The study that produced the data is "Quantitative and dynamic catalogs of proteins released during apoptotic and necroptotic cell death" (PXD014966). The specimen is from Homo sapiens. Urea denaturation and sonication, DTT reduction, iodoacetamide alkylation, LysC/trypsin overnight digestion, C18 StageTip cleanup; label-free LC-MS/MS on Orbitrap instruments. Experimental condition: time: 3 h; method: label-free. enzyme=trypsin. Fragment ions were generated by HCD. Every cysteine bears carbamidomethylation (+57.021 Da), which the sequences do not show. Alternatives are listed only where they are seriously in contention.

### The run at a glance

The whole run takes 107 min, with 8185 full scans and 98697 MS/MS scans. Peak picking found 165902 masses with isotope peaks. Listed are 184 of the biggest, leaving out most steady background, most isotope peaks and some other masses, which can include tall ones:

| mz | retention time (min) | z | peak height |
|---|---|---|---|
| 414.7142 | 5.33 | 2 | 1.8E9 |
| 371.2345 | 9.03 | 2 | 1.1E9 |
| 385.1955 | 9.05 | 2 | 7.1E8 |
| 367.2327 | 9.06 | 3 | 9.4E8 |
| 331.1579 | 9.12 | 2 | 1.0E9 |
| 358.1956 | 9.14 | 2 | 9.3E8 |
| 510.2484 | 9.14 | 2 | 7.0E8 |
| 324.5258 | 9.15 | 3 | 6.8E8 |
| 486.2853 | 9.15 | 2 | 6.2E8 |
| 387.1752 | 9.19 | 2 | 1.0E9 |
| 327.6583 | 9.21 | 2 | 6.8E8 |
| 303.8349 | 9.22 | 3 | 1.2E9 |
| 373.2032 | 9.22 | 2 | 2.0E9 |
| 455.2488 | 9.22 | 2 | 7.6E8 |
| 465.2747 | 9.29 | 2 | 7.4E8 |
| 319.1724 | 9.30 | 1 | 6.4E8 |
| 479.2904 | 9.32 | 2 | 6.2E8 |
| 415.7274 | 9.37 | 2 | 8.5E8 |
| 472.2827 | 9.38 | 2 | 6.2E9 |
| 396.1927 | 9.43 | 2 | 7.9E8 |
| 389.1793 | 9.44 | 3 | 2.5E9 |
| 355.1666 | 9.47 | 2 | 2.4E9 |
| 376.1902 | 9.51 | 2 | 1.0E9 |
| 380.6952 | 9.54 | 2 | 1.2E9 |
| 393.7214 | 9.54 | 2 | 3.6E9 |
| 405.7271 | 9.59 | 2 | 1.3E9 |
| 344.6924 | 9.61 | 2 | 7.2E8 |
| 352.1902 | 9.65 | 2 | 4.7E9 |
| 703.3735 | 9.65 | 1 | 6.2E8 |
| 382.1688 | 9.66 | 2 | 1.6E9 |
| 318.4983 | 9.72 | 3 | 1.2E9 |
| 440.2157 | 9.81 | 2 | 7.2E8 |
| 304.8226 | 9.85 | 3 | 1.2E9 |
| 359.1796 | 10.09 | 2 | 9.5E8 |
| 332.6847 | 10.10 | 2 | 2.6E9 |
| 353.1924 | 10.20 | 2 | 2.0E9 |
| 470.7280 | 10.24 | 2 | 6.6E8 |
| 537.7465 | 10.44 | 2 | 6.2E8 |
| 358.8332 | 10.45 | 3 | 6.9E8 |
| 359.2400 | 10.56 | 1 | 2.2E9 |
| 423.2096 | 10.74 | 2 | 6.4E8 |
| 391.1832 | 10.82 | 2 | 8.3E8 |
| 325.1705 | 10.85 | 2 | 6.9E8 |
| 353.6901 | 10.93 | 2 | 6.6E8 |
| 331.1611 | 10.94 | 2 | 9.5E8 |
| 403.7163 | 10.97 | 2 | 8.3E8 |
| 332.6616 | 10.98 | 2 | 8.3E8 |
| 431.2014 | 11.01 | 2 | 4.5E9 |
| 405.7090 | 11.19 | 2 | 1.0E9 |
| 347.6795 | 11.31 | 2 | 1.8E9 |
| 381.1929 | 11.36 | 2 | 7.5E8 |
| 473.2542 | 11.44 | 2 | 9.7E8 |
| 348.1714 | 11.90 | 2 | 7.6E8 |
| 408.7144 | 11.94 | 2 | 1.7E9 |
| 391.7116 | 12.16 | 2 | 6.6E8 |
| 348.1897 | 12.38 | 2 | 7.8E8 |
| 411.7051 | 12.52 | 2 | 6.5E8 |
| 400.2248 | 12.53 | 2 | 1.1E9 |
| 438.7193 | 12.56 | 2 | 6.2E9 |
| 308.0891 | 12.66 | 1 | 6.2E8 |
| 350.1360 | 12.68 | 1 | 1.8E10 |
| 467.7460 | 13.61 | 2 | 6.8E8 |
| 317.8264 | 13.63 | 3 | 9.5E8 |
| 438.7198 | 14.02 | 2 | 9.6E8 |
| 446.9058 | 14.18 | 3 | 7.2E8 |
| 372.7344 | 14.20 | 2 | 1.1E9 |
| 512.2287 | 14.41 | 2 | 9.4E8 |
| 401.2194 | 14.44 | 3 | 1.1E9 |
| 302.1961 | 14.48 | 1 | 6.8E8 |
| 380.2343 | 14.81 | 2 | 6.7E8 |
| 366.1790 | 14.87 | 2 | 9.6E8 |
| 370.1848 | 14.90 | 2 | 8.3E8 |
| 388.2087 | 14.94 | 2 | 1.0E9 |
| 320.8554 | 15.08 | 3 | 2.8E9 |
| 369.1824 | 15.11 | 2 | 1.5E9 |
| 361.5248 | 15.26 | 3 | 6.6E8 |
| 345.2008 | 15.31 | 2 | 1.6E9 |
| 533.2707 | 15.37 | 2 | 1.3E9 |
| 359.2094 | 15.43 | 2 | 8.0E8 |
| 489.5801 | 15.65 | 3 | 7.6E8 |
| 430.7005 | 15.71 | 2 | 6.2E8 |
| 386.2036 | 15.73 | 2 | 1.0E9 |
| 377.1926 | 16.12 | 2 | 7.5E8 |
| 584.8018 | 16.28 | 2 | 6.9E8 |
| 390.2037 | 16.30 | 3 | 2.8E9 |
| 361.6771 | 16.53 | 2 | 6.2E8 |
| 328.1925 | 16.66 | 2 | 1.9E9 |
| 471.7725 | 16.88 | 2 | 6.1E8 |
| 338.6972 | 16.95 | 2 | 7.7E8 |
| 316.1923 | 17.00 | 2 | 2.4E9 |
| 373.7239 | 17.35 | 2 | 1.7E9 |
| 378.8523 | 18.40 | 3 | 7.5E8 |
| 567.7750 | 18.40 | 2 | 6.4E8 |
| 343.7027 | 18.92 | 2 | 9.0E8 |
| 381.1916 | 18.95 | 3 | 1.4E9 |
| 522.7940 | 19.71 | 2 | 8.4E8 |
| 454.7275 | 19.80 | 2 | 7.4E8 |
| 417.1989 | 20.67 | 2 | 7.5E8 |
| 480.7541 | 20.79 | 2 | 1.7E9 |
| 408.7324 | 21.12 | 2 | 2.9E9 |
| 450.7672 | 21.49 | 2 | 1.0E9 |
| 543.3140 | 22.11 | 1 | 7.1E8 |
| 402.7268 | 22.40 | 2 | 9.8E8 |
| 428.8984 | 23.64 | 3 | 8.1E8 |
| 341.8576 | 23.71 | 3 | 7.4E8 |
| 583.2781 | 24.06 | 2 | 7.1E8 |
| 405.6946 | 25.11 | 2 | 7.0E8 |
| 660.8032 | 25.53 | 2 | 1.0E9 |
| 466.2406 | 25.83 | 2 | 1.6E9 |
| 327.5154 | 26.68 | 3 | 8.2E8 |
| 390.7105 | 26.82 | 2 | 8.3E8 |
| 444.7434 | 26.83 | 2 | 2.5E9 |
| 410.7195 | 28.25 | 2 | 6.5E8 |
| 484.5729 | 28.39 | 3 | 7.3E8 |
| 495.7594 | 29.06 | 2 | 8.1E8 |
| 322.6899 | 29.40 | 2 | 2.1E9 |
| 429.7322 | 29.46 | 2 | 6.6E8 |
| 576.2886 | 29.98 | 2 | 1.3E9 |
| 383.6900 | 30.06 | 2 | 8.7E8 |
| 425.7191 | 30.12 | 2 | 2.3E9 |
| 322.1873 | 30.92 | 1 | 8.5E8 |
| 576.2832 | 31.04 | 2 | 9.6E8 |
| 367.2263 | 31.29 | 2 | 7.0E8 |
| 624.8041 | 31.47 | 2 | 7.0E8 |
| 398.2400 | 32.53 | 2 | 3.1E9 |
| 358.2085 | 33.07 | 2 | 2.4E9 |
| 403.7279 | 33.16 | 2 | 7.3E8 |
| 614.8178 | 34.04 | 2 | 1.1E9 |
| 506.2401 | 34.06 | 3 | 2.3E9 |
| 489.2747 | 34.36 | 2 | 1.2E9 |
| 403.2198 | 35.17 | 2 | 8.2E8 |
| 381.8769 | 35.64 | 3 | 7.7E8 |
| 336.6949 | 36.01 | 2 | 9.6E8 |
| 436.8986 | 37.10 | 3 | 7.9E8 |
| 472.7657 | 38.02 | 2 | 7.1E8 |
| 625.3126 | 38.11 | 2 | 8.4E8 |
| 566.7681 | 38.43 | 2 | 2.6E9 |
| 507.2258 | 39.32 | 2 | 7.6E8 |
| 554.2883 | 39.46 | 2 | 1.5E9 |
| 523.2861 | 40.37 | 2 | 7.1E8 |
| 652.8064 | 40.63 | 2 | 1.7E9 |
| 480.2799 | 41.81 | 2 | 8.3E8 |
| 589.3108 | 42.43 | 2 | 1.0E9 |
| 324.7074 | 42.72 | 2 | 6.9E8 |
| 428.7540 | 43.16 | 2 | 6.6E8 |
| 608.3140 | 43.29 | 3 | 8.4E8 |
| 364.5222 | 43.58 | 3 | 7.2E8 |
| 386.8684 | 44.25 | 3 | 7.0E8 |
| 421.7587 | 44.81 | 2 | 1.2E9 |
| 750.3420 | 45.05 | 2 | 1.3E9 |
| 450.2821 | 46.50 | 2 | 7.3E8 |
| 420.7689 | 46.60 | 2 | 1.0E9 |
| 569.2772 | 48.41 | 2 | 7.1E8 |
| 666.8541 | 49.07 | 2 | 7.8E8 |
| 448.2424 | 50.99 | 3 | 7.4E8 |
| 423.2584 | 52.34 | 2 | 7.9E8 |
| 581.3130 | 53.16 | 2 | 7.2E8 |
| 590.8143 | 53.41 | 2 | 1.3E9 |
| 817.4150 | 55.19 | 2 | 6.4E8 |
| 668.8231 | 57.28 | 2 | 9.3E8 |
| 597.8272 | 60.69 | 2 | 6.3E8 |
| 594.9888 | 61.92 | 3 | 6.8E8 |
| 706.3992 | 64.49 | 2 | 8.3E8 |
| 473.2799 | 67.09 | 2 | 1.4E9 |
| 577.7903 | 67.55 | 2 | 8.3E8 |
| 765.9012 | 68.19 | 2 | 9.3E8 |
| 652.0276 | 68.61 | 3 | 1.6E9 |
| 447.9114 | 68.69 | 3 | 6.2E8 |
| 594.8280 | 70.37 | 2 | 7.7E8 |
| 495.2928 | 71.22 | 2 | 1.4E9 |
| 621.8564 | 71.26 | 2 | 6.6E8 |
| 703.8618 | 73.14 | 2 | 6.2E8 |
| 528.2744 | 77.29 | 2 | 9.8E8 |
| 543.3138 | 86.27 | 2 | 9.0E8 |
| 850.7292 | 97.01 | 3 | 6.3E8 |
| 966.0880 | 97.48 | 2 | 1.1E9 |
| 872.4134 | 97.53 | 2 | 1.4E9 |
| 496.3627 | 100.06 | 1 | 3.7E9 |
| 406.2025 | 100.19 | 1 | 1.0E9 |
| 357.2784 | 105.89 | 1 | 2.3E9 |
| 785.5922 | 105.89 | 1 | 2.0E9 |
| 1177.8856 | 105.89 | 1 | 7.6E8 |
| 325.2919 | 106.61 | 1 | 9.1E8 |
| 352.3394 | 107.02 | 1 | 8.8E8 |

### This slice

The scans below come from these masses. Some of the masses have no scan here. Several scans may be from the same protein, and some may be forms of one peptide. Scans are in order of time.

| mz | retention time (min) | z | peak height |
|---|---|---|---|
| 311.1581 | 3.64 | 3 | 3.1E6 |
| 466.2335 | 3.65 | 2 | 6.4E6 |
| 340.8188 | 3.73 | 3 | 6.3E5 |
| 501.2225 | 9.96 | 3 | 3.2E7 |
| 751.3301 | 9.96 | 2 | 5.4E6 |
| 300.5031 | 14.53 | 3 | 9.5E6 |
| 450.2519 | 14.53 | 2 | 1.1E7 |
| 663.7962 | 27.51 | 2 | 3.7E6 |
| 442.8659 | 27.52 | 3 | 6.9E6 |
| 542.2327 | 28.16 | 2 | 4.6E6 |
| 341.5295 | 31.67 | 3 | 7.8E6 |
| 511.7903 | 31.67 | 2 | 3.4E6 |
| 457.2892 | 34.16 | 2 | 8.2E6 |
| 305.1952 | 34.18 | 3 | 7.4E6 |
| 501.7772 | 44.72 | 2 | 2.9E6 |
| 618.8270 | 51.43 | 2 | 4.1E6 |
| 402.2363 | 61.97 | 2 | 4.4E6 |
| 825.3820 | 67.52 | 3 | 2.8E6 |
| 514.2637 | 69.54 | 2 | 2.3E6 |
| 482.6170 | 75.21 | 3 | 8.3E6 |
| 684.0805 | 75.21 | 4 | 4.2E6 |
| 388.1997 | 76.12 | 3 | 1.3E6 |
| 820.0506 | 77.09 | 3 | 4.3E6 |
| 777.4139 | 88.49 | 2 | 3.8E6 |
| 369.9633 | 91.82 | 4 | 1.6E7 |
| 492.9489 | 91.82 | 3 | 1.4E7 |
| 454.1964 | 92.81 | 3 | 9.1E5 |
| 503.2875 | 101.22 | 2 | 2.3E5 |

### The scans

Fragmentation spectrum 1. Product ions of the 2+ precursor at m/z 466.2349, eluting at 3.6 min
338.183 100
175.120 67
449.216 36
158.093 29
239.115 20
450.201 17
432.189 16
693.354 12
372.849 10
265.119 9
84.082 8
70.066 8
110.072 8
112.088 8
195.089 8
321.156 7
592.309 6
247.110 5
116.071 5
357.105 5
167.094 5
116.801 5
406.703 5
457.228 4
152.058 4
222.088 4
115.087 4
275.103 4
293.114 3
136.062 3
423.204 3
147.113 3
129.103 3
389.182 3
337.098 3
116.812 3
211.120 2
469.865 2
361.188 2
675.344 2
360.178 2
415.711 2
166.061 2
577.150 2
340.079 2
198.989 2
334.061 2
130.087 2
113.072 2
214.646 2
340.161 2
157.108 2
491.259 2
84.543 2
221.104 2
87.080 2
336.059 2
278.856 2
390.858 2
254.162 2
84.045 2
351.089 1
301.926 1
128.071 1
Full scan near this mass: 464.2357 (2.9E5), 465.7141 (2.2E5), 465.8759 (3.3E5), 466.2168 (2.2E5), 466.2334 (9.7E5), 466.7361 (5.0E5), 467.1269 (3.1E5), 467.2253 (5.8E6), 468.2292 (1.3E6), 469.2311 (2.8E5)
Interpreted peaks: 175.120 -> y1 +R, 491.259 -> y5, 592.309 -> y6 +T, 693.354 -> y7 +T, 415.711 -> y8(2+) +H, 239.115 -> b2 +TH, 340.161 -> b3 +T, 157.108 -> y1-H2O, 158.093 -> y1-NH3, 675.344 -> y7-H2O, 406.703 -> y8-H2O(2+), 423.204 -> b4-H2O, 211.120 -> a2, 457.228 -> p-H2O(2+), 110.072 -> imm H, 112.088 -> imm R-NH3
Best hit: THTTSASAR
Confidence: secure, 98%

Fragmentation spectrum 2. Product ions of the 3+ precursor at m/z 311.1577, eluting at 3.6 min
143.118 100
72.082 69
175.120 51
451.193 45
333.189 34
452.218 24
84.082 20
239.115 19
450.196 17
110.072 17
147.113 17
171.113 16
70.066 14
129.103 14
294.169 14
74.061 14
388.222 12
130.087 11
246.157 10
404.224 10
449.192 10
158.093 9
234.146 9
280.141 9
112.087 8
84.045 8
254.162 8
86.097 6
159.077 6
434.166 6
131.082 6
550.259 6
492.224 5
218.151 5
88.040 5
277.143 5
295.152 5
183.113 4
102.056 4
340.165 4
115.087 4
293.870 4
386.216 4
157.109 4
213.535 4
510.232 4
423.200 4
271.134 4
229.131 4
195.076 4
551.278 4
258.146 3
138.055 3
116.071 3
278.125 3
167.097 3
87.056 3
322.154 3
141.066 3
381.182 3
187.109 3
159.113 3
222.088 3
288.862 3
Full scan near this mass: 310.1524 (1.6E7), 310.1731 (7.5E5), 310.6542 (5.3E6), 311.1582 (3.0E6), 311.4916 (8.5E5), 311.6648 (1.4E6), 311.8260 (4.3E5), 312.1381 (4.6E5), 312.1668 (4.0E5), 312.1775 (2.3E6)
The same neutral mass as scan 1, in a different charge state and at about the same time. Recurring here: scan 1's b2, b3 and y1.
Interpreted peaks: 175.120 -> y1 +R, 246.157 -> y2 +A, 333.189 -> y3 +S, 167.097 -> y3(2+), 404.224 -> y4 +A, 239.115 -> b2 +TH, 340.165 -> b3 +T, 157.109 -> y1-H2O, 158.093 -> y1-NH3, 229.131 -> y2-NH3, 386.216 -> y4-H2O, 322.154 -> b3-H2O, 423.200 -> b4-H2O, 510.232 -> b5-H2O, 74.061 -> a1, 110.072 -> imm H, 112.087 -> imm R-NH3
Best hit: THTTSASAR
Confidence: secure, 99%

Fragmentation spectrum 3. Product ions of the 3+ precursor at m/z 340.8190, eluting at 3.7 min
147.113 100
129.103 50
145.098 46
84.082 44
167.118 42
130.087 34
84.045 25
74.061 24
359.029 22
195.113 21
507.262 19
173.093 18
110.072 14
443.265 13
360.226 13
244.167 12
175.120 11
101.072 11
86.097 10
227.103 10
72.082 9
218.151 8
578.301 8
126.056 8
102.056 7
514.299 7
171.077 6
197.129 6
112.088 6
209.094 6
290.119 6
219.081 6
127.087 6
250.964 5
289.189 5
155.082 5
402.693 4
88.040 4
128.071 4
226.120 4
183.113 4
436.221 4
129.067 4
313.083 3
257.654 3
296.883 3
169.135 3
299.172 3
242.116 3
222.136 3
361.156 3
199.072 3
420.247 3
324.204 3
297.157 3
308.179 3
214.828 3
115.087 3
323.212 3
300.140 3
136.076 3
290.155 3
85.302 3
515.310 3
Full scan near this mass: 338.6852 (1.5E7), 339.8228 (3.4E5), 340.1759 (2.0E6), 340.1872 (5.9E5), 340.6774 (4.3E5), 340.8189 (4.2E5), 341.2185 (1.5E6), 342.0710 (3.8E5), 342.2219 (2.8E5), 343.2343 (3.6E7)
Interpreted peaks: 147.113 -> y1 +K, 74.061 -> y1(2+), 420.247 -> y4 +SSV, 402.693 -> y7(2+) +SCH, 129.103 -> y1-H2O, 130.087 -> y1-NH3, 199.072 -> b2-H2O, 102.056 -> a1, 72.082 -> imm V, 84.045 -> imm E-H2O, 84.082 -> imm K-NH3, 110.072 -> imm H
Best hit: ESSCHSSVK
Confidence: favoured, 80%
Other contenders: something else [outside chance, 20%]
Likely co-fragmented peptide: TAM[Oxidation]AAAK (2+, m/z 340.18): 173.093 -> b2, 218.151 -> y2, 289.189 -> y3, 360.226 -> y4, 507.262 -> y5, 578.301 -> y6

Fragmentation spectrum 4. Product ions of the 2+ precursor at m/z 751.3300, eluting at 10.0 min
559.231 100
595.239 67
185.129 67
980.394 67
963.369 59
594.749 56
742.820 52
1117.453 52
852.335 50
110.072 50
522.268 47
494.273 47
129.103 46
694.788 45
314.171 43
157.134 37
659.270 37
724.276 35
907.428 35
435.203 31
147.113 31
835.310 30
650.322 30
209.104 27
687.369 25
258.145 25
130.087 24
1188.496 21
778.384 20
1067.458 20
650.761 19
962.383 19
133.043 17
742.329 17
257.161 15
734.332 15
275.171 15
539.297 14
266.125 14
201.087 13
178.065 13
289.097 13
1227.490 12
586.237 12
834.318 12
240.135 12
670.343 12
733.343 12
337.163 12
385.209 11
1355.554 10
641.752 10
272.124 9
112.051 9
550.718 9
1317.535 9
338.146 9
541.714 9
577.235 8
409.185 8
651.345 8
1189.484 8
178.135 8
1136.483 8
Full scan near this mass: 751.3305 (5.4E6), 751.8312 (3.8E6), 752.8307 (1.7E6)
Interpreted peaks: 147.113 -> y1 +K, 275.171 -> y2 +Q, 435.203 -> y3 +C, 595.239 -> y4 +C, 724.276 -> y5 +E, 852.335 -> y6 +Q, 980.394 -> y7 +Q, 1117.453 -> y8 +H, 559.231 -> y8(2+), 1188.496 -> y9 +A, 594.749 -> y9(2+), 1317.535 -> y10 +E, 659.270 -> y10(2+), 694.788 -> y11(2+) +A, 185.129 -> b2 +LA, 314.171 -> b3 +E, 385.209 -> b4 +A, 522.268 -> b5 +H, 650.322 -> b6 +Q, 778.384 -> b7 +Q, 907.428 -> b8 +E, 1067.458 -> b9 +C, 1227.490 -> b10 +C, 1355.554 -> b11 +Q, 129.103 -> y1-H2O, 130.087 -> y1-NH3, 257.161 -> y2-H2O, 258.145 -> y2-NH3, 834.318 -> y6-H2O, 835.310 -> y6-NH3, 962.383 -> y7-H2O, 963.369 -> y7-NH3, 550.718 -> y8-NH3(2+), 586.237 -> y9-NH3(2+), 650.761 -> y10-NH3(2+), 157.134 -> a2, 494.273 -> a5, 742.329 -> p-H2O(2+), 742.820 -> p-NH3(2+), 201.087 -> internal AE, 209.104 -> internal AH, 266.125 -> internal HQ, 272.124 -> internal AEA, 289.097 -> internal CQ, 337.163 -> internal AHQ, 338.146 -> internal EAH, 409.185 -> internal AEAH, 110.072 -> imm H, 133.043 -> imm C(cam)
Best hit: LAEAHQQECCQK
Confidence: secure, 99%

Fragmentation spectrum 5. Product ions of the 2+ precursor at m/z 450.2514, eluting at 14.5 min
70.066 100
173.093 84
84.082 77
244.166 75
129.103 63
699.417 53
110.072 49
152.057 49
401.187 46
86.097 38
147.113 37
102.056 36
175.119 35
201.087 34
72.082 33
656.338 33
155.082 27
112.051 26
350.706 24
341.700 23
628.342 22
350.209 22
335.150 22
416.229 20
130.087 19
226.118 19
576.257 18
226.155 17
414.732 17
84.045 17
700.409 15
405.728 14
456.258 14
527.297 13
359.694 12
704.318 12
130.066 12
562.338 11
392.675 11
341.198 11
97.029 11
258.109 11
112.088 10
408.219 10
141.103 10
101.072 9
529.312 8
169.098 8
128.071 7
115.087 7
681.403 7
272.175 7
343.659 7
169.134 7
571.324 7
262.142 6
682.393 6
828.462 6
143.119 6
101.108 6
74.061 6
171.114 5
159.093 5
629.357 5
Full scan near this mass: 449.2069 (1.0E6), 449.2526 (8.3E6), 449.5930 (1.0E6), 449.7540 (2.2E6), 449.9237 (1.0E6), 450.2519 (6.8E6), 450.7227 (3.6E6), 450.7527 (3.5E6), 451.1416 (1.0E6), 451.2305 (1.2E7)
Interpreted peaks: 147.113 -> y1 +K, 244.166 -> y2 +P, 529.312 -> y4 +RE, 699.417 -> y6 +GI, 350.209 -> y6(2+), 828.462 -> y7 +E, 414.732 -> y7(2+), 201.087 -> b2 +AE, 258.109 -> b3 +G, 527.297 -> b5 +IR, 656.338 -> b6 +E, 129.103 -> y1-H2O, 130.087 -> y1-NH3, 226.155 -> y2-H2O, 681.403 -> y6-H2O, 682.393 -> y6-NH3, 341.700 -> y6-NH3(2+), 405.728 -> y7-H2O(2+), 173.093 -> a2, 628.342 -> a6, 143.119 -> internal GI-CO, 171.114 -> internal GI, 456.258 -> internal EGIR, 70.066 -> imm P, 84.045 -> imm E-H2O, 84.082 -> imm K-NH3, 86.097 -> imm L/I, 101.108 -> imm K, 102.056 -> imm E, 112.088 -> imm R-NH3
Best hit: AEGIREPK
Confidence: secure, 99%

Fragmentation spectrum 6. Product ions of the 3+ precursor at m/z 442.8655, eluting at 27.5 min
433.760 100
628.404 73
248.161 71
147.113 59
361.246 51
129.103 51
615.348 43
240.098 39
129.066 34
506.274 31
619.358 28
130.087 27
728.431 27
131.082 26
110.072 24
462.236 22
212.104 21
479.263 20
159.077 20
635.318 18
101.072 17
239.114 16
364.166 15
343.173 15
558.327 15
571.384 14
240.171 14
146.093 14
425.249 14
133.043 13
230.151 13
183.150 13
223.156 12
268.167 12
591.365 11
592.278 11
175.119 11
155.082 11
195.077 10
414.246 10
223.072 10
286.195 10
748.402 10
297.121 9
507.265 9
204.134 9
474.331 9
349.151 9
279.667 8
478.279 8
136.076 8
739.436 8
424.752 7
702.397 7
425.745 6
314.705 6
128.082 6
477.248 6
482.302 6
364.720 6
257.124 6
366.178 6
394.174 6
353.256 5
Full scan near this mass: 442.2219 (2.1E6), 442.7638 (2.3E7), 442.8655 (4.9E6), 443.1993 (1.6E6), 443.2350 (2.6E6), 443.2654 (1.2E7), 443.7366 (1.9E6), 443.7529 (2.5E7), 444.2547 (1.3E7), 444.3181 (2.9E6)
Interpreted peaks: 147.113 -> y1 +K, 204.134 -> y2 +G, 364.166 -> y3 +C, 477.248 -> y4 +I, 592.278 -> y5 +D, 129.103 -> y1-H2O, 130.087 -> y1-NH3, 133.043 -> imm C(cam), 136.076 -> imm Y
Best hit: DKPYACDICGK
Confidence: probable, 90%
Likely co-fragmented peptide: QQGPILTK (2+, m/z 442.76): 248.161 -> y2, 257.124 -> b2, 361.246 -> y3, 474.331 -> y4, 571.384 -> y5, 628.404 -> y6

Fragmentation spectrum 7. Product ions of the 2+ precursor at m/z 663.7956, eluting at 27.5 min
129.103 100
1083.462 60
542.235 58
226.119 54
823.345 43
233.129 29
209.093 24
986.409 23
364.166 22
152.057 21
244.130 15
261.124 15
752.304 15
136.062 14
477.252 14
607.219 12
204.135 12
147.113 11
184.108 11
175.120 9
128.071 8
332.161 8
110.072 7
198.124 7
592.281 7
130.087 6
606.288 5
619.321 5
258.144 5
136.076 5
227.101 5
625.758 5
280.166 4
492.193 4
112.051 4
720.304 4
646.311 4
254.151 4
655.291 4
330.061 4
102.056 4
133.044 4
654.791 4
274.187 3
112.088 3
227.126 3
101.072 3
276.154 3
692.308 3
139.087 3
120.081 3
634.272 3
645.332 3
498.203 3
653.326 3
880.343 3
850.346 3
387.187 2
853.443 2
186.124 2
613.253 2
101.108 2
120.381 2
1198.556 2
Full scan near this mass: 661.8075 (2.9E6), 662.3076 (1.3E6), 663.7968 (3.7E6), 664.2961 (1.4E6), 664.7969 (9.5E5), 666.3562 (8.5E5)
The same neutral mass as scan 6, at another charge and at about the same time. The peaks in common include that scan's y1, y2, y3, y4 and y5.
Interpreted peaks: 147.113 -> y1 +K, 204.135 -> y2 +G, 364.166 -> y3 +C, 477.252 -> y4 +I, 592.281 -> y5 +D, 752.304 -> y6 +C, 823.345 -> y7 +A, 986.409 -> y8 +Y, 1083.462 -> y9 +P, 542.235 -> y9(2+), 606.288 -> y10(2+) +K, 244.130 -> b2 +DK, 850.346 -> b7, 129.103 -> y1-H2O, 130.087 -> y1-NH3, 186.124 -> y2-H2O, 226.119 -> b2-H2O, 227.101 -> b2-NH3, 654.791 -> p-H2O(2+), 233.129 -> internal PY-CO, 261.124 -> internal PY, 332.161 -> internal PYA, 492.193 -> internal PYAC, 607.219 -> internal PYACD, 720.304 -> internal PYACDI, 101.108 -> imm K, 133.044 -> imm C(cam), 136.076 -> imm Y, 655.291 -> p-H2O(2+) isotope
Best hit: DKPYACDICGK
Confidence: secure, 99%

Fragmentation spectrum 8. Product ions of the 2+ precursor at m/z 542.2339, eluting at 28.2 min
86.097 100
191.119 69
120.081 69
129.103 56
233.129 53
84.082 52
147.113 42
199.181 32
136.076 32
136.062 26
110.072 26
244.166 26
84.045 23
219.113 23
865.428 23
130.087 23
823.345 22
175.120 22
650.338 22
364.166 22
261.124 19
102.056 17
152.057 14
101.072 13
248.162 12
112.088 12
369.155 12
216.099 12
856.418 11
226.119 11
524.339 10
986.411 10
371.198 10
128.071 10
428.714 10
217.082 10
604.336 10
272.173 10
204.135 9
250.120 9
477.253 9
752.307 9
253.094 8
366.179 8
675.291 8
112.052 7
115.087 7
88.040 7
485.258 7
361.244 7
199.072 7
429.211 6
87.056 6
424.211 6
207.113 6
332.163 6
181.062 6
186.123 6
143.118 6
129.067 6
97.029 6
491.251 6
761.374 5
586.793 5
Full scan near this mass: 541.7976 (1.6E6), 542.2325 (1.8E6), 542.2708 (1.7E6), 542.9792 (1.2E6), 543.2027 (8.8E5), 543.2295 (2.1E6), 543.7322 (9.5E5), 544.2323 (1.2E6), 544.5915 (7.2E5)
Interpreted peaks: 147.113 -> y1 +K, 204.135 -> y2 +G, 364.166 -> y3 +C, 752.307 -> y6 +CEV, 823.345 -> y7 +A, 986.411 -> y8 +Y, 261.124 -> b2 +PY, 332.163 -> b3 +A, 129.103 -> y1-H2O, 130.087 -> y1-NH3, 186.123 -> y2-H2O, 233.129 -> a2, 84.045 -> imm E-H2O, 84.082 -> imm K-NH3, 102.056 -> imm E, 136.076 -> imm Y
Best hit: PYACEVCGK
Confidence: favoured, 75%
Other contenders: PYACVECGK [outside chance, 5%]; something else [outside chance, 20%]
More than one peptide fits the precursor and some of the fragments.

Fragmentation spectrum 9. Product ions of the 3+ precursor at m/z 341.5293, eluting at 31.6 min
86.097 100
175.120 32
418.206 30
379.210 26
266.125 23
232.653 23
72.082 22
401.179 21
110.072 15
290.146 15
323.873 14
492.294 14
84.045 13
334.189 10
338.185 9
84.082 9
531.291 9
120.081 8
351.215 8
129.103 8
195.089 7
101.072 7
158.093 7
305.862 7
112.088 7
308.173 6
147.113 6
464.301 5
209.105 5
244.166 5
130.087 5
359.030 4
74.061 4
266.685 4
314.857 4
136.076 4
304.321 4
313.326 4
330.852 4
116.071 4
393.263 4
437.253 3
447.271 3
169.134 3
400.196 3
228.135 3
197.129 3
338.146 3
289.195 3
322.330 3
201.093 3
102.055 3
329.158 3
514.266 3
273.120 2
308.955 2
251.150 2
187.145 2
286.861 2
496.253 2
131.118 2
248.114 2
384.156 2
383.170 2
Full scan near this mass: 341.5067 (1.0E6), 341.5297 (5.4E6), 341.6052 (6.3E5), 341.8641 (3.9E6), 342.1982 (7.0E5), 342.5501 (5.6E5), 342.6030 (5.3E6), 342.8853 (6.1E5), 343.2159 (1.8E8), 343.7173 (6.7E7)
Interpreted peaks: 175.120 -> y1 +R, 290.146 -> y2 +D, 418.206 -> y3 +Q, 531.291 -> y4 +L, 266.125 -> b3 +AGH, 379.210 -> b4 +L, 492.294 -> b5 +I, 158.093 -> y1-NH3, 273.120 -> y2-NH3, 400.196 -> y3-H2O, 401.179 -> y3-NH3, 201.093 -> y3-NH3(2+), 514.266 -> y4-NH3, 248.114 -> b3-H2O, 101.072 -> a2, 351.215 -> a4, 464.301 -> a5, 195.089 -> internal GH, 251.150 -> internal HL, 308.173 -> internal GHL, 84.045 -> imm Q-NH3, 86.097 -> imm L/I, 110.072 -> imm H, 112.088 -> imm R-NH3
Best hit: AGHLILQDR
Confidence: secure, 99%

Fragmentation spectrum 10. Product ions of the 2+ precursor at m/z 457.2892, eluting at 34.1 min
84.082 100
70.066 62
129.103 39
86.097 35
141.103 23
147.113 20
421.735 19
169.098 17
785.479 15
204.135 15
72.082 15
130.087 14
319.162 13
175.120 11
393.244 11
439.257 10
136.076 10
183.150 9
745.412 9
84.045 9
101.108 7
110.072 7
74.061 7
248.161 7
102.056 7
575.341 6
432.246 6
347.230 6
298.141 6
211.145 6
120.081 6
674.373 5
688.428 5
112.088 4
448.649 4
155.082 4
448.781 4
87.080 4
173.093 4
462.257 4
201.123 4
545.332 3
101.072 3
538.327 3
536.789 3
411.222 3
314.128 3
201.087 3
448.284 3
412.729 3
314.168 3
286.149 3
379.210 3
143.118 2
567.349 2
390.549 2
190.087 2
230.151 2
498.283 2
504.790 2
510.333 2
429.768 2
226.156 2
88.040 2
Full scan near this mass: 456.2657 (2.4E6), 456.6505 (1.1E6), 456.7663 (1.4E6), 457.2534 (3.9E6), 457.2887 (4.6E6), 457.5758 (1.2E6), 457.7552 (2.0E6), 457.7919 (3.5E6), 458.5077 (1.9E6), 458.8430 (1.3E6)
Interpreted peaks: 147.113 -> y1 +K, 248.161 -> y2 +T, 347.230 -> y3 +V, 462.257 -> y4 +D, 575.341 -> y5 +L, 688.428 -> y6 +I, 785.479 -> y7 +P, 393.244 -> y7(2+), 226.156 -> b2 +KP, 567.349 -> b5 +ILD, 129.103 -> y1-H2O, 130.087 -> y1-NH3, 230.151 -> y2-H2O, 101.108 -> a1, 448.284 -> p-H2O(2+), 448.781 -> p-NH3(2+), 439.257 -> internal PILD, 538.327 -> internal PILDV, 70.066 -> imm P, 72.082 -> imm V, 74.061 -> imm T, 84.082 -> imm K-NH3, 86.097 -> imm L/I, 88.040 -> imm D
Best hit: KPILDVTK
Confidence: probable, 90%

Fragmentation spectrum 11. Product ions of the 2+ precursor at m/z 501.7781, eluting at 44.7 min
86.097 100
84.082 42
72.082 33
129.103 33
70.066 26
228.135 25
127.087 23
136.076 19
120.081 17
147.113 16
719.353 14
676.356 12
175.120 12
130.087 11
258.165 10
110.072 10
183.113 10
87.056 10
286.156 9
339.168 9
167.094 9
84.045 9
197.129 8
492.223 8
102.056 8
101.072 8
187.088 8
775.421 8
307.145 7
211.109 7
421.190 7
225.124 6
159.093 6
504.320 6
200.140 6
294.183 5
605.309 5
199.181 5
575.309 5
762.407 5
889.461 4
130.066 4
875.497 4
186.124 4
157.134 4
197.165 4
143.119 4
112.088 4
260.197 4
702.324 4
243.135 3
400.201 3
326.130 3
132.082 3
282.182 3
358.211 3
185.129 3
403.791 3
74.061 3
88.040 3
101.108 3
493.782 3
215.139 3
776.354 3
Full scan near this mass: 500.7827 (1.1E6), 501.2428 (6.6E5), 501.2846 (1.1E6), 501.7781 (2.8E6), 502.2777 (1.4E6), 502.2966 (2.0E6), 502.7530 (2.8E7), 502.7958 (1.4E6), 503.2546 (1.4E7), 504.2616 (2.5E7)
Interpreted peaks: 147.113 -> y1 +K, 260.197 -> y2 +L, 575.309 -> y5 +EDA, 676.356 -> y6 +T, 775.421 -> y7 +V, 889.461 -> y8 +N, 228.135 -> b2 +LN, 129.103 -> y1-H2O, 130.087 -> y1-NH3, 211.109 -> b2-NH3, 200.140 -> a2, 72.082 -> imm V, 74.061 -> imm T, 84.045 -> imm E-H2O, 84.082 -> imm K-NH3, 86.097 -> imm L/I, 87.056 -> imm N, 88.040 -> imm D, 101.108 -> imm K, 102.056 -> imm E
Best hit: LNVTEDALK
Confidence: secure, 99%

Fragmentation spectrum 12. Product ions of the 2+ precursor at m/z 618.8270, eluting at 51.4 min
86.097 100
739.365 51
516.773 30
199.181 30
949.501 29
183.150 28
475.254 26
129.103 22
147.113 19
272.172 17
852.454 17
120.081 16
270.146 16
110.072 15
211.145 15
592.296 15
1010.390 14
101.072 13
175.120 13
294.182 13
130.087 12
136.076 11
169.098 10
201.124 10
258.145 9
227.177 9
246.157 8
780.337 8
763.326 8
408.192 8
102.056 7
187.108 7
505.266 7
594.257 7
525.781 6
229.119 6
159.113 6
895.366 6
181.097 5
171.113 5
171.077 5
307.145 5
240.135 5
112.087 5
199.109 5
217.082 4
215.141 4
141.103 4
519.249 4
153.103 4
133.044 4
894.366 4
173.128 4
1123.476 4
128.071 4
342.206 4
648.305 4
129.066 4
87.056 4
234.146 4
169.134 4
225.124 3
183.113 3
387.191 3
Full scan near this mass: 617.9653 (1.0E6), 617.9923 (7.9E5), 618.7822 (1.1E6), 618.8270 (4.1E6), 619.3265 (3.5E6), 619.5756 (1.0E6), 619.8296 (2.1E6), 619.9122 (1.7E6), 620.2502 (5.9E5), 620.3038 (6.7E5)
Interpreted peaks: 147.113 -> y1 +K, 505.266 -> y4 +TQE, 592.296 -> y5 +S, 739.365 -> y6 +F, 852.454 -> y7 +I, 949.501 -> y8 +P, 475.254 -> y8(2+), 525.781 -> y9(2+) +T, 187.108 -> b2 +VS, 129.103 -> y1-H2O, 130.087 -> y1-NH3, 258.145 -> y2-H2O, 387.191 -> y3-NH3, 516.773 -> y9-H2O(2+), 169.098 -> b2-H2O, 270.146 -> b3-H2O, 159.113 -> a2, 171.113 -> internal TP-CO, 181.097 -> internal TP-H2O, 183.150 -> internal PI-CO, 199.109 -> internal TP, 211.145 -> internal PI, 86.097 -> imm L/I, 101.072 -> imm Q, 102.056 -> imm E, 120.081 -> imm F
Best hit: VSTPIFSTQEK
Confidence: secure, 99%

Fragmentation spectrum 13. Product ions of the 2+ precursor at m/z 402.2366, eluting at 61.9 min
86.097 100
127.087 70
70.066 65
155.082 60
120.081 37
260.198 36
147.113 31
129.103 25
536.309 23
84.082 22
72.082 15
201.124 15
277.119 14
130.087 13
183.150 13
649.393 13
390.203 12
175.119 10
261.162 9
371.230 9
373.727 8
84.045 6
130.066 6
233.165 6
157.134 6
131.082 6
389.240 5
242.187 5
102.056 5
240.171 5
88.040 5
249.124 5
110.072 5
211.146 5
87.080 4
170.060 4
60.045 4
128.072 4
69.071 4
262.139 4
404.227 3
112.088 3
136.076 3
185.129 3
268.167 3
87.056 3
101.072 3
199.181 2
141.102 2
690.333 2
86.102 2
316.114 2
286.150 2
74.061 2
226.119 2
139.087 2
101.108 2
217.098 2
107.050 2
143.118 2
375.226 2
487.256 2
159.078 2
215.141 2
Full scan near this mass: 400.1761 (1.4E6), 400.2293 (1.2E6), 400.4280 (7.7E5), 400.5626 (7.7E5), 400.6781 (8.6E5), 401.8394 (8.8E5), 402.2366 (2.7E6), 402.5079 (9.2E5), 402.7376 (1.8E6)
Interpreted peaks: 147.113 -> y1 +K, 260.198 -> y2 +L, 389.240 -> y3 +E, 536.309 -> y4 +F, 649.393 -> y5 +I, 373.727 -> y6(2+) +P, 155.082 -> b2 +GP, 268.167 -> b3 +I, 129.103 -> y1-H2O, 130.087 -> y1-NH3, 242.187 -> y2-H2O, 371.230 -> y3-H2O, 127.087 -> a2, 240.171 -> a3, 183.150 -> internal PI-CO, 211.146 -> internal PI, 233.165 -> internal IF-CO, 249.124 -> internal FE-CO, 261.162 -> internal IF, 277.119 -> internal FE, 390.203 -> internal IFE, 487.256 -> internal PIFE, 70.066 -> imm P, 84.045 -> imm E-H2O, 84.082 -> imm K-NH3, 86.097 -> imm L/I, 101.108 -> imm K, 102.056 -> imm E, 120.081 -> imm F
Best hit: GPIFELK
Confidence: secure, 99%

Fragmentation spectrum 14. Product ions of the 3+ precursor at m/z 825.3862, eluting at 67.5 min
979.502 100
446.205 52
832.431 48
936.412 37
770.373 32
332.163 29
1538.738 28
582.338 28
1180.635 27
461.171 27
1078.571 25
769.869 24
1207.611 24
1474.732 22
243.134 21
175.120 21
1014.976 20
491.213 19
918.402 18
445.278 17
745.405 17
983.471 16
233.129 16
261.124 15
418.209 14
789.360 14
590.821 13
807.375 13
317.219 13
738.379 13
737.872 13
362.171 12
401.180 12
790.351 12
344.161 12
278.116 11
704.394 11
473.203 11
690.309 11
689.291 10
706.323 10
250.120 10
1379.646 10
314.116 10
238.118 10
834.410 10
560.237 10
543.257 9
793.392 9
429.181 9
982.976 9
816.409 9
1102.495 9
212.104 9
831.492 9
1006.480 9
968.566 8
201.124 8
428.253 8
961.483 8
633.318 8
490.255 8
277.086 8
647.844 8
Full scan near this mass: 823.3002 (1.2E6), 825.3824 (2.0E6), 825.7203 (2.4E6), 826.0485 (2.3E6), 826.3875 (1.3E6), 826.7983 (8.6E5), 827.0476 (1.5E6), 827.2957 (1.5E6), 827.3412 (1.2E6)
Interpreted peaks: 317.219 -> y3 +GLK, 445.278 -> y4 +Q, 582.338 -> y5 +H, 745.405 -> y6 +Y, 832.431 -> y7 +S, 979.502 -> y8 +F, 490.255 -> y8(2+), 1078.571 -> y9 +V, 1207.611 -> y10 +E, 1538.738 -> y13 +PSM[Oxidation], 769.869 -> y13(2+), 1014.976 -> y17(2+), 332.163 -> b3 +PAY, 446.205 -> b4 +N, 543.257 -> b5 +P, 706.323 -> b6 +Y, 807.375 -> b7 +T, 936.412 -> b8 +E, 428.253 -> y4-NH3, 961.483 -> y8-H2O, 1474.732 -> y13-CH4SO, 737.872 -> y13-CH4SO(2+), 982.976 -> y17-CH4SO(2+), 429.181 -> b4-NH3, 689.291 -> b6-NH3, 789.360 -> b7-H2O, 790.351 -> b7-NH3, 918.402 -> b8-H2O, 1102.495 -> b10-H2O, 418.209 -> a4, 212.104 -> internal NP, 233.129 -> internal PY-CO, 250.120 -> internal YN-CO, 261.124 -> internal PY, 277.086 -> internal M[Oxidation]E, 278.116 -> internal YN, 344.161 -> internal PYT-H2O, 362.171 -> internal PYT, 461.171 -> internal EPSM[Oxidation], 491.213 -> internal PYTE, 560.237 -> internal PSM[Oxidation]EV, 738.379 -> y13-CH4SO(2+) isotope, 770.373 -> y13(2+) isotope, 983.471 -> y17-CH4SO(2+) isotope
Best hit: PAYNPYTEPSM[Oxidation]EVFSYHQGLK
Confidence: secure, 98%

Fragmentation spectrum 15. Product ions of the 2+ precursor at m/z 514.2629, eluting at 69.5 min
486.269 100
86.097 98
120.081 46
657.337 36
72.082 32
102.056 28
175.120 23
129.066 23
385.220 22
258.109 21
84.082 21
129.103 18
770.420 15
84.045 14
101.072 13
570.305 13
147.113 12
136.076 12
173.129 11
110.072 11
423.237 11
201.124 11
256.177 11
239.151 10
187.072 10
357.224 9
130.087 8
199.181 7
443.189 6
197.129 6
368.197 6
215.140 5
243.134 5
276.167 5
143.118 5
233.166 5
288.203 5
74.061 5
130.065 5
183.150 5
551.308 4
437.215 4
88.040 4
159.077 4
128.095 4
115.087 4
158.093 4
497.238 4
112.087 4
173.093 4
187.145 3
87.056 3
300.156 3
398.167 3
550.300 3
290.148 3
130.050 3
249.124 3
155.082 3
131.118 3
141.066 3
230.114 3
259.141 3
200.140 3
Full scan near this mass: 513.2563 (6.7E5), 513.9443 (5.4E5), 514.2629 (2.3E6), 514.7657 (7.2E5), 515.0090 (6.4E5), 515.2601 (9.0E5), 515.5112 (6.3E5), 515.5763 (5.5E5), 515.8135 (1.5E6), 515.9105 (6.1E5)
Interpreted peaks: 175.120 -> y1 +R, 276.167 -> y2 +T, 423.237 -> y3 +F, 570.305 -> y4 +F, 657.337 -> y5 +S, 770.420 -> y6 +L, 129.066 -> b2 +AG, 258.109 -> b3 +E, 158.093 -> y1-NH3, 259.141 -> y2-NH3, 101.072 -> a2, 230.114 -> a3, 300.156 -> internal GEL, 74.061 -> imm T, 84.045 -> imm E-H2O, 86.097 -> imm L/I, 102.056 -> imm E, 112.087 -> imm R-NH3, 120.081 -> imm F
Best hit: AGELSFFTR
Confidence: secure, 99%

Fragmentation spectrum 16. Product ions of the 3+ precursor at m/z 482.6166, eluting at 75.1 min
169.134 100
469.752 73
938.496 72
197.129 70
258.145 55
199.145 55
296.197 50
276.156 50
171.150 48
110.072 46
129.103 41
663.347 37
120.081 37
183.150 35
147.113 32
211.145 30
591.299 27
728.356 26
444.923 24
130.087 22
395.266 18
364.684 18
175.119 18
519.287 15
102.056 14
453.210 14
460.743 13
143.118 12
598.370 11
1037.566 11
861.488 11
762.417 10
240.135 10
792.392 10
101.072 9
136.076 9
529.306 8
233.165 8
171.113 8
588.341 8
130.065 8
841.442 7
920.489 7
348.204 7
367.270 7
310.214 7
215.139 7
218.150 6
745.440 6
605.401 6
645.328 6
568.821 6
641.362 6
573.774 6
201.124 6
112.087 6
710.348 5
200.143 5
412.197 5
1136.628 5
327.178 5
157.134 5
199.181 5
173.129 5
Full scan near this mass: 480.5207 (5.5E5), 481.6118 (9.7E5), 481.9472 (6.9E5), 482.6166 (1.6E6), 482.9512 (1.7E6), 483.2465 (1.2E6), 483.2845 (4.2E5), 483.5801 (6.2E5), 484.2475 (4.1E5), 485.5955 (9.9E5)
Interpreted peaks: 147.113 -> y1 +K, 276.156 -> y2 +E, 591.299 -> y5 +SLD, 728.356 -> y6 +H, 364.684 -> y6(2+), 841.442 -> y7 +L, 938.496 -> y8 +P, 469.752 -> y8(2+), 1037.566 -> y9 +V, 519.287 -> y9(2+), 1136.628 -> y10 +V, 568.821 -> y10(2+), 444.923 -> y12(3+) +PV, 211.145 -> b2 +LP, 310.214 -> b3 +V, 605.401 -> b6 +VVP, 129.103 -> y1-H2O, 130.087 -> y1-NH3, 258.145 -> y2-H2O, 710.348 -> y6-H2O, 920.489 -> y8-H2O, 460.743 -> y8-H2O(2+), 641.362 -> b12-H2O(2+), 183.150 -> a2, 169.134 -> internal PV-CO, 171.150 -> internal VV-CO, 173.129 -> internal SL-CO, 197.129 -> internal PV, 199.145 -> internal VV, 201.124 -> internal SL, 296.197 -> internal PVV, 348.204 -> internal PLH, 395.266 -> internal PVVV, 453.210 -> internal HSLD, 663.347 -> internal PLHSLD, 102.056 -> imm E, 110.072 -> imm H
Best hit: LPVVVPLHSLDEK
Confidence: secure, 99%

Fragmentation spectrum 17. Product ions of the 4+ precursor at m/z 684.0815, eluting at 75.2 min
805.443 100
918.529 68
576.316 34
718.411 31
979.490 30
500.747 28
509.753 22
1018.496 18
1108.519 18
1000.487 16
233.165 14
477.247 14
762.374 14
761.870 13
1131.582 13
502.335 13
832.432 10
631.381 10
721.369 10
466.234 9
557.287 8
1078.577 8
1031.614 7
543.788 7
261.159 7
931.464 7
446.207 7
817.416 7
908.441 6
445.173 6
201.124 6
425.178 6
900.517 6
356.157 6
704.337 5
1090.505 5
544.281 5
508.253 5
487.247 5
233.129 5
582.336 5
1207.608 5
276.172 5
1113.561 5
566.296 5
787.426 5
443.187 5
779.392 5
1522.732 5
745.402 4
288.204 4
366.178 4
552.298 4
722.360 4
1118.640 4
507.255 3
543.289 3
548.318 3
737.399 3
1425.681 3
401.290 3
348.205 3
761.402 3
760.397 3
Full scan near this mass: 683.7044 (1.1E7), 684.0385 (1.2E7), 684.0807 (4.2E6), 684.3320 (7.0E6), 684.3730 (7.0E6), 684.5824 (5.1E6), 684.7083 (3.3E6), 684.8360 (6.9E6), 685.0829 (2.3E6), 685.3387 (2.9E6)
Relative to scan 14, this peptide measures about 259.16 Da heavier. Shared peaks include that scan's y5, y6, y7, y8, y9 and y10.
Interpreted peaks: 582.336 -> y5, 745.402 -> y6 +Y, 832.432 -> y7 +S, 979.490 -> y8 +F, 1078.577 -> y9 +V, 1207.608 -> y10 +E, 1425.681 -> y12 +SM, 1522.732 -> y13 +P, 761.870 -> y13(2+), 508.253 -> y13(3+), 276.172 -> b2 +FK, 721.369 -> b6, 704.337 -> b6-NH3, 762.374 -> y13(2+) isotope
Best hit: FKPAYNPYTEPSMEVFSYHQGLK
Confidence: probable, 90%

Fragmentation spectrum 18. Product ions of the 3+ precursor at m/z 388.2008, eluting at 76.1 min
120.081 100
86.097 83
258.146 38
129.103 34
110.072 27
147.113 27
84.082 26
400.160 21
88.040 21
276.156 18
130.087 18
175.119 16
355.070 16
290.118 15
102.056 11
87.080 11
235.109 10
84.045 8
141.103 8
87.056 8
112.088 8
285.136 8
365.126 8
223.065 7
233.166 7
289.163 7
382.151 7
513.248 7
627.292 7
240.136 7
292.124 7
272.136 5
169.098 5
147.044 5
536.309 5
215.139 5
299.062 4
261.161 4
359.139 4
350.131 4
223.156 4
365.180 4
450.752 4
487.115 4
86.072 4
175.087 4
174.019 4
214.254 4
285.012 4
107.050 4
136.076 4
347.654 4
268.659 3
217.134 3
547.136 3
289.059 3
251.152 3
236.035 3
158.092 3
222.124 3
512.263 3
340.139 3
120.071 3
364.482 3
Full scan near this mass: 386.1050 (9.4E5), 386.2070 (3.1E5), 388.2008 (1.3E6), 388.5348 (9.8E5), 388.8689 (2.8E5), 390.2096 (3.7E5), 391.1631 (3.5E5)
Interpreted peaks: 147.113 -> y1 +K, 276.156 -> y2 +E, 536.309 -> y4 +FL, 268.659 -> y4(2+), 450.752 -> y7(2+) +HIN, 400.160 -> b3 +DFH, 513.248 -> b4 +I, 627.292 -> b5 +N, 129.103 -> y1-H2O, 130.087 -> y1-NH3, 258.146 -> y2-H2O, 382.151 -> b3-H2O, 88.040 -> a1, 235.109 -> a2, 223.156 -> internal HI-CO, 233.166 -> internal FL-CO, 251.152 -> internal HI, 261.161 -> internal FL, 285.136 -> internal FH, 512.263 -> internal FHIN, 84.045 -> imm E-H2O, 84.082 -> imm K-NH3, 86.097 -> imm L/I, 87.056 -> imm N, 102.056 -> imm E, 110.072 -> imm H, 120.081 -> imm F
Best hit: DFHINFLEK
Confidence: secure, 99%

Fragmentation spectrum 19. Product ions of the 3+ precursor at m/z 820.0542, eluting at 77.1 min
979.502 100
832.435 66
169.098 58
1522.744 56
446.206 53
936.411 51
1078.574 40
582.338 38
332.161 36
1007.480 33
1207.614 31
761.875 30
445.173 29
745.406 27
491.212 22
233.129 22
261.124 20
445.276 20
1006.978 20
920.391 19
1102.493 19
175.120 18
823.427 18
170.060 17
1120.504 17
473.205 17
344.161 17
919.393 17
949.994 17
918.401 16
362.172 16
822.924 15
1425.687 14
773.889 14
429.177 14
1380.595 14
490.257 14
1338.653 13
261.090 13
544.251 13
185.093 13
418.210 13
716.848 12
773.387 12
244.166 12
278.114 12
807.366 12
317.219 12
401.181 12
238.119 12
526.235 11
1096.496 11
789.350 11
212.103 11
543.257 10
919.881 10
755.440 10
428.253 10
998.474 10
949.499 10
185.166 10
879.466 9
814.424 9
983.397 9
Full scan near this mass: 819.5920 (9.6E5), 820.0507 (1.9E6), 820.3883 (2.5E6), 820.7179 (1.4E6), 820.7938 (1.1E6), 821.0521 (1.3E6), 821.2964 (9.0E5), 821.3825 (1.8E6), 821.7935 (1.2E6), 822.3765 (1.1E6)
Relative to scan 14, this peptide measures about 16.00 Da lighter. The peaks in common include scan 14's y4, y5, y6, y7, y8, y8(2+), y9 and y10. Shifted by that mass, divided by the ion's charge: that scan's y13 to 1522.744, y13(2+) to 761.875, y17(2+) to 1006.978.
Interpreted peaks: 317.219 -> y3 +GLK, 445.276 -> y4 +Q, 582.338 -> y5 +H, 745.406 -> y6 +Y, 832.435 -> y7 +S, 979.502 -> y8 +F, 490.257 -> y8(2+), 1078.574 -> y9 +V, 1207.614 -> y10 +E, 1338.653 -> y11 +M, 1425.687 -> y12 +S, 1522.744 -> y13 +P, 761.875 -> y13(2+), 1006.978 -> y17(2+), 169.098 -> b2 +PA, 332.161 -> b3 +Y, 446.206 -> b4 +N, 543.257 -> b5 +P, 807.366 -> b7 +YT, 936.411 -> b8 +E, 1120.504 -> b10 +PS, 1380.595 -> b12 +ME, 428.253 -> y4-NH3, 814.424 -> y7-H2O, 998.474 -> y17-NH3(2+), 429.177 -> b4-NH3, 526.235 -> b5-NH3, 918.401 -> b8-H2O, 919.393 -> b8-NH3, 1102.493 -> b10-H2O, 418.210 -> a4, 185.093 -> internal PS, 212.103 -> internal NP, 233.129 -> internal PY-CO, 261.090 -> internal ME, 261.124 -> internal PY, 278.114 -> internal YN, 344.161 -> internal PYT-H2O, 362.172 -> internal PYT, 445.173 -> internal EPSM, 491.212 -> internal PYTE, 920.391 -> b8-NH3 isotope, 1007.480 -> y17(2+) isotope
Best hit: PAYNPYTEPSMEVFSYHQGLK
Confidence: secure, 99%

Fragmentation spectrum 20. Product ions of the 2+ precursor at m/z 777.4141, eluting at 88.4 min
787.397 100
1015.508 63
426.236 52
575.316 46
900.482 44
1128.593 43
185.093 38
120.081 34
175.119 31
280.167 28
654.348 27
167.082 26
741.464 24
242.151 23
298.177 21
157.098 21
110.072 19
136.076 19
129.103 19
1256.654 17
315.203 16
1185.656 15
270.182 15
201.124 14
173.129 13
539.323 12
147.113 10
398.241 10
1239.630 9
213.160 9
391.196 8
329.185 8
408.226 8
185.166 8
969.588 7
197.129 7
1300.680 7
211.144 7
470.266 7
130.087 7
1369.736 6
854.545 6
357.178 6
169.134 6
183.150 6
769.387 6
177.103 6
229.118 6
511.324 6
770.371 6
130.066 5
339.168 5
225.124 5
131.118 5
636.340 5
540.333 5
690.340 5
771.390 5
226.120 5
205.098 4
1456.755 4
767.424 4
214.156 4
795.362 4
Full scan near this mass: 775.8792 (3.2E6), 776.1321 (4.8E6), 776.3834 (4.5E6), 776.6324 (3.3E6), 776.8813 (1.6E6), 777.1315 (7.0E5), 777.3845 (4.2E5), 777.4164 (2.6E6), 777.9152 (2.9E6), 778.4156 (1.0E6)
Interpreted peaks: 175.119 -> y1 +R, 391.196 -> y3 +SE, 575.316 -> y5 +AL, 690.340 -> y6 +D, 787.397 -> y7 +P, 900.482 -> y8 +I, 1015.508 -> y9 +D, 1128.593 -> y10 +I, 1256.654 -> y11 +Q, 1369.736 -> y12 +L, 185.093 -> b2 +PS, 298.177 -> b3 +L, 426.236 -> b4 +Q, 539.323 -> b5 +I, 654.348 -> b6 +D, 767.424 -> b7 +I, 769.387 -> y7-H2O, 770.371 -> y7-NH3, 1239.630 -> y11-NH3, 167.082 -> b2-H2O, 280.167 -> b3-H2O, 408.226 -> b4-H2O, 636.340 -> b6-H2O, 157.098 -> a2, 270.182 -> a3, 398.241 -> a4, 511.324 -> a5, 173.129 -> internal SL-CO, 183.150 -> internal IP-CO, 201.124 -> internal SL, 211.144 -> internal IP, 214.156 -> internal LQ-CO, 229.118 -> internal ID, 242.151 -> internal LQ, 329.185 -> internal SLQ, 357.178 -> internal QID, 470.266 -> internal LQID
Best hit: PSLQIDIPDALSER
Confidence: secure, 99%

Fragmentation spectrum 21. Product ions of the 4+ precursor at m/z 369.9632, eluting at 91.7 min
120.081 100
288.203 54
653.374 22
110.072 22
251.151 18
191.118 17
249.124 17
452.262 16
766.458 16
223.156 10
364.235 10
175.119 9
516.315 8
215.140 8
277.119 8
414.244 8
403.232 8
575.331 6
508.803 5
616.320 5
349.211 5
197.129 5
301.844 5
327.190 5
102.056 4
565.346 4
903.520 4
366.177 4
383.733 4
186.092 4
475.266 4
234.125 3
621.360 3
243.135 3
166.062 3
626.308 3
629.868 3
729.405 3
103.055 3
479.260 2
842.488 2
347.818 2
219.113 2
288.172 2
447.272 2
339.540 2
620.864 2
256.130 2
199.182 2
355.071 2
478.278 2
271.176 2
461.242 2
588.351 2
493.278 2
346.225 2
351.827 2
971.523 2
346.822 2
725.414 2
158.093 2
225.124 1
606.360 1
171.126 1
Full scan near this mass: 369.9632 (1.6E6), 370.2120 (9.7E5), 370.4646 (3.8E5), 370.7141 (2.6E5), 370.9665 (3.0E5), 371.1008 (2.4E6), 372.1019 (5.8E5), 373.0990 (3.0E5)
Interpreted peaks: 175.119 -> y1 +R, 288.203 -> y2 +L, 403.232 -> y3 +D, 516.315 -> y4 +L, 653.374 -> y5 +H, 327.190 -> y5(2+), 766.458 -> y6 +L, 383.733 -> y6(2+), 903.520 -> y7 +H, 452.262 -> y7(2+), 301.844 -> y7(3+), 508.803 -> y8(2+) +L, 339.540 -> y8(3+), 565.346 -> y9(2+) +L, 629.868 -> y10(2+) +E, 219.113 -> b2 +AF, 461.242 -> b4 +EL, 158.093 -> y1-NH3, 271.176 -> y2-NH3, 620.864 -> y10-H2O(2+), 621.360 -> y10-NH3(2+), 191.118 -> a2, 215.140 -> internal EL-CO, 223.156 -> internal LH-CO, 225.124 -> internal EL-H2O, 243.135 -> internal EL, 249.124 -> internal FE-CO, 251.151 -> internal LH, 277.119 -> internal FE, 364.235 -> internal LLH, 366.177 -> internal HLD, 479.260 -> internal LHLD, 493.278 -> internal ELLH, 102.056 -> imm E, 110.072 -> imm H, 120.081 -> imm F
Best hit: AFELLHLHLDLR
Confidence: secure, 99%

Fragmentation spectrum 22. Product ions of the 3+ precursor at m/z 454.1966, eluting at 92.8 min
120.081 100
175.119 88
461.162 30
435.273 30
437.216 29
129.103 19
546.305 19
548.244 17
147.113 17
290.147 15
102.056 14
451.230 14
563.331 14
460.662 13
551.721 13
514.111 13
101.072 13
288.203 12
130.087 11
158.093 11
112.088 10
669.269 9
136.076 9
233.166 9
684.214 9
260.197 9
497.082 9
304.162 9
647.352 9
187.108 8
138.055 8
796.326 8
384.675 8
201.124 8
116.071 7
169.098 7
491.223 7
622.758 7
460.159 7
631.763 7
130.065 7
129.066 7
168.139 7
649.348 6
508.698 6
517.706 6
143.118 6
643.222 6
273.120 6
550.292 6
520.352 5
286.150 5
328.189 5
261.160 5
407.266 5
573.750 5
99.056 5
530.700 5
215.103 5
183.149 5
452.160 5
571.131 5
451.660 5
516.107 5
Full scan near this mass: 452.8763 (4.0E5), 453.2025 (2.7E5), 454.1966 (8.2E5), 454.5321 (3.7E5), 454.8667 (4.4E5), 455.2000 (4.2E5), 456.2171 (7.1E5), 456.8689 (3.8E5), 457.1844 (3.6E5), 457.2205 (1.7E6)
Interpreted peaks: 175.119 -> y1 +R, 290.147 -> y2 +D, 437.216 -> y3 +F, 460.662 -> y7(2+), 573.750 -> y9(2+) +II, 215.103 -> b2 +VD, 328.189 -> b3 +I, 158.093 -> y1-NH3, 273.120 -> y2-NH3, 451.660 -> y7-H2O(2+), 508.698 -> y8-NH3(2+), 187.108 -> a2, 112.088 -> imm R-NH3, 120.081 -> imm F, 452.160 -> y7-H2O(2+) isotope
Best hit: VDIIPGFEFDR, carrying an iron(III) ion in place of three protons (+52.911 Da) at an undetermined site
Confidence: probable, 90%

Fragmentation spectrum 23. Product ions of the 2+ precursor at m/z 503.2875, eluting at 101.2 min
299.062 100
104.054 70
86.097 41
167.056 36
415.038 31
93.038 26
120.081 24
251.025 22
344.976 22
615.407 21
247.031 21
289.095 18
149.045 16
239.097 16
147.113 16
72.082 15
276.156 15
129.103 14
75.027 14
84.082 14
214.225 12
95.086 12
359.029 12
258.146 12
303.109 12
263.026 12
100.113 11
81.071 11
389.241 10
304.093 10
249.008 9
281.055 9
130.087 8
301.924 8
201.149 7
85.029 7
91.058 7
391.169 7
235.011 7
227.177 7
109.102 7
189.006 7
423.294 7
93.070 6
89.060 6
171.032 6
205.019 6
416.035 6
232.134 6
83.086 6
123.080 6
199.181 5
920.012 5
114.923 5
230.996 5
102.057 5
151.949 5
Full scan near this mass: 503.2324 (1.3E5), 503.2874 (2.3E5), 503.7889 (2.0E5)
Interpreted peaks: 147.113 -> y1 +K, 276.156 -> y2 +E, 389.241 -> y3 +L, 129.103 -> y1-H2O, 130.087 -> y1-NH3, 258.146 -> y2-H2O, 84.082 -> imm K-NH3, 86.097 -> imm L/I, 104.054 -> imm M
Best hit: IM[Oxidation]KDILEK
Confidence: outside chance, 30%
Other contenders: KDM[Oxidation]IILEK [outside chance, 30%]; something else [uncertain, 40%]
More than one peptide fits the precursor and some of the fragments.

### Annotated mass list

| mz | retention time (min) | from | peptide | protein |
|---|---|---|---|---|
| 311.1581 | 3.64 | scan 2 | THTTSASAR | FARSA |
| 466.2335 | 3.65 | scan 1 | THTTSASAR | FARSA |
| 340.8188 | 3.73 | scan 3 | ESSCHSSVK (uncertain) | SRFBP1, if the peptide is right |
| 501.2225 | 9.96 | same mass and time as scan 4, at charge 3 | LAEAHQQECCQK | SNX5 |
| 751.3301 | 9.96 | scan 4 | LAEAHQQECCQK | SNX5 |
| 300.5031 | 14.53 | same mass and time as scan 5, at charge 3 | AEGIREPK | NOP2 |
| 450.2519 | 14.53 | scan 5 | AEGIREPK | NOP2 |
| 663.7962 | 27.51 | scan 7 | DKPYACDICGK | DPF2 |
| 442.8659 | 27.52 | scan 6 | DKPYACDICGK | DPF2 |
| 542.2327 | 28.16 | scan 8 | PYACEVCGK (uncertain) | - |
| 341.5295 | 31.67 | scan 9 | AGHLILQDR | NSUN5 (or a close relative) |
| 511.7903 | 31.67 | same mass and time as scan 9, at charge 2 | AGHLILQDR | NSUN5 (or a close relative) |
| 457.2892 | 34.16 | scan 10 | KPILDVTK | LZTFL1 |
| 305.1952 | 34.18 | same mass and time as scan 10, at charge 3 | KPILDVTK | LZTFL1 |
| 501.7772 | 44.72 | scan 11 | LNVTEDALK | CLPX |
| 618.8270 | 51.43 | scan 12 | VSTPIFSTQEK | TASOR |
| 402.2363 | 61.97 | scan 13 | GPIFELK | AVEN |
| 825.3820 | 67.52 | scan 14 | PAYNPYTEPSM[Oxidation]EVFSYHQGLK | FARSA |
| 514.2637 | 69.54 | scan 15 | AGELSFFTR | NAGPA |
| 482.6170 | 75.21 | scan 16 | LPVVVPLHSLDEK | CLPX |
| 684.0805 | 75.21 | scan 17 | FKPAYNPYTEPSMEVFSYHQGLK | FARSA |
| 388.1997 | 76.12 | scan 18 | DFHINFLEK | GPT2 |
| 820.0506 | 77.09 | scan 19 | PAYNPYTEPSMEVFSYHQGLK | FARSA |
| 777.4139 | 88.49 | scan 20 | PSLQIDIPDALSER | SNX5 |
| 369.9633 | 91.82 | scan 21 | AFELLHLHLDLR | RNPEP |
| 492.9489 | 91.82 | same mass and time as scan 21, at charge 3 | AFELLHLHLDLR | RNPEP |
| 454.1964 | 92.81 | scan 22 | VDIIPGFEFDR + an iron(III) ion in place of three protons (+52.911 Da) (site open) | RNPEP |
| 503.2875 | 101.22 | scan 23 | IM[Oxidation]KDILEK (only a guess) | - |

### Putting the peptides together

- Scans 1, 2, 14, 17 and 19: 3 peptides of Phenylalanine--tRNA ligase alpha subunit (FARSA, Q9Y285). These scans cover residues 326-334 and 405-427 of its 508 residues.
- Scans 4 and 20: 2 peptides of Sorting nexin-5 (SNX5, Q9Y5X3). These scans cover residues 29-42 and 338-349 of its 404 residues.
- Scans 11 and 16: 2 peptides of ATP-dependent clpX-like chaperone, mitochondrial (CLPX, O76031). These scans cover residues 500-512 and 540-548 of its 633 residues.
- Scans 21 and 22: 2 peptides of Aminopeptidase B (RNPEP, Q9H4A4). These scans cover residues 33-44 and 471-481 of its 650 residues.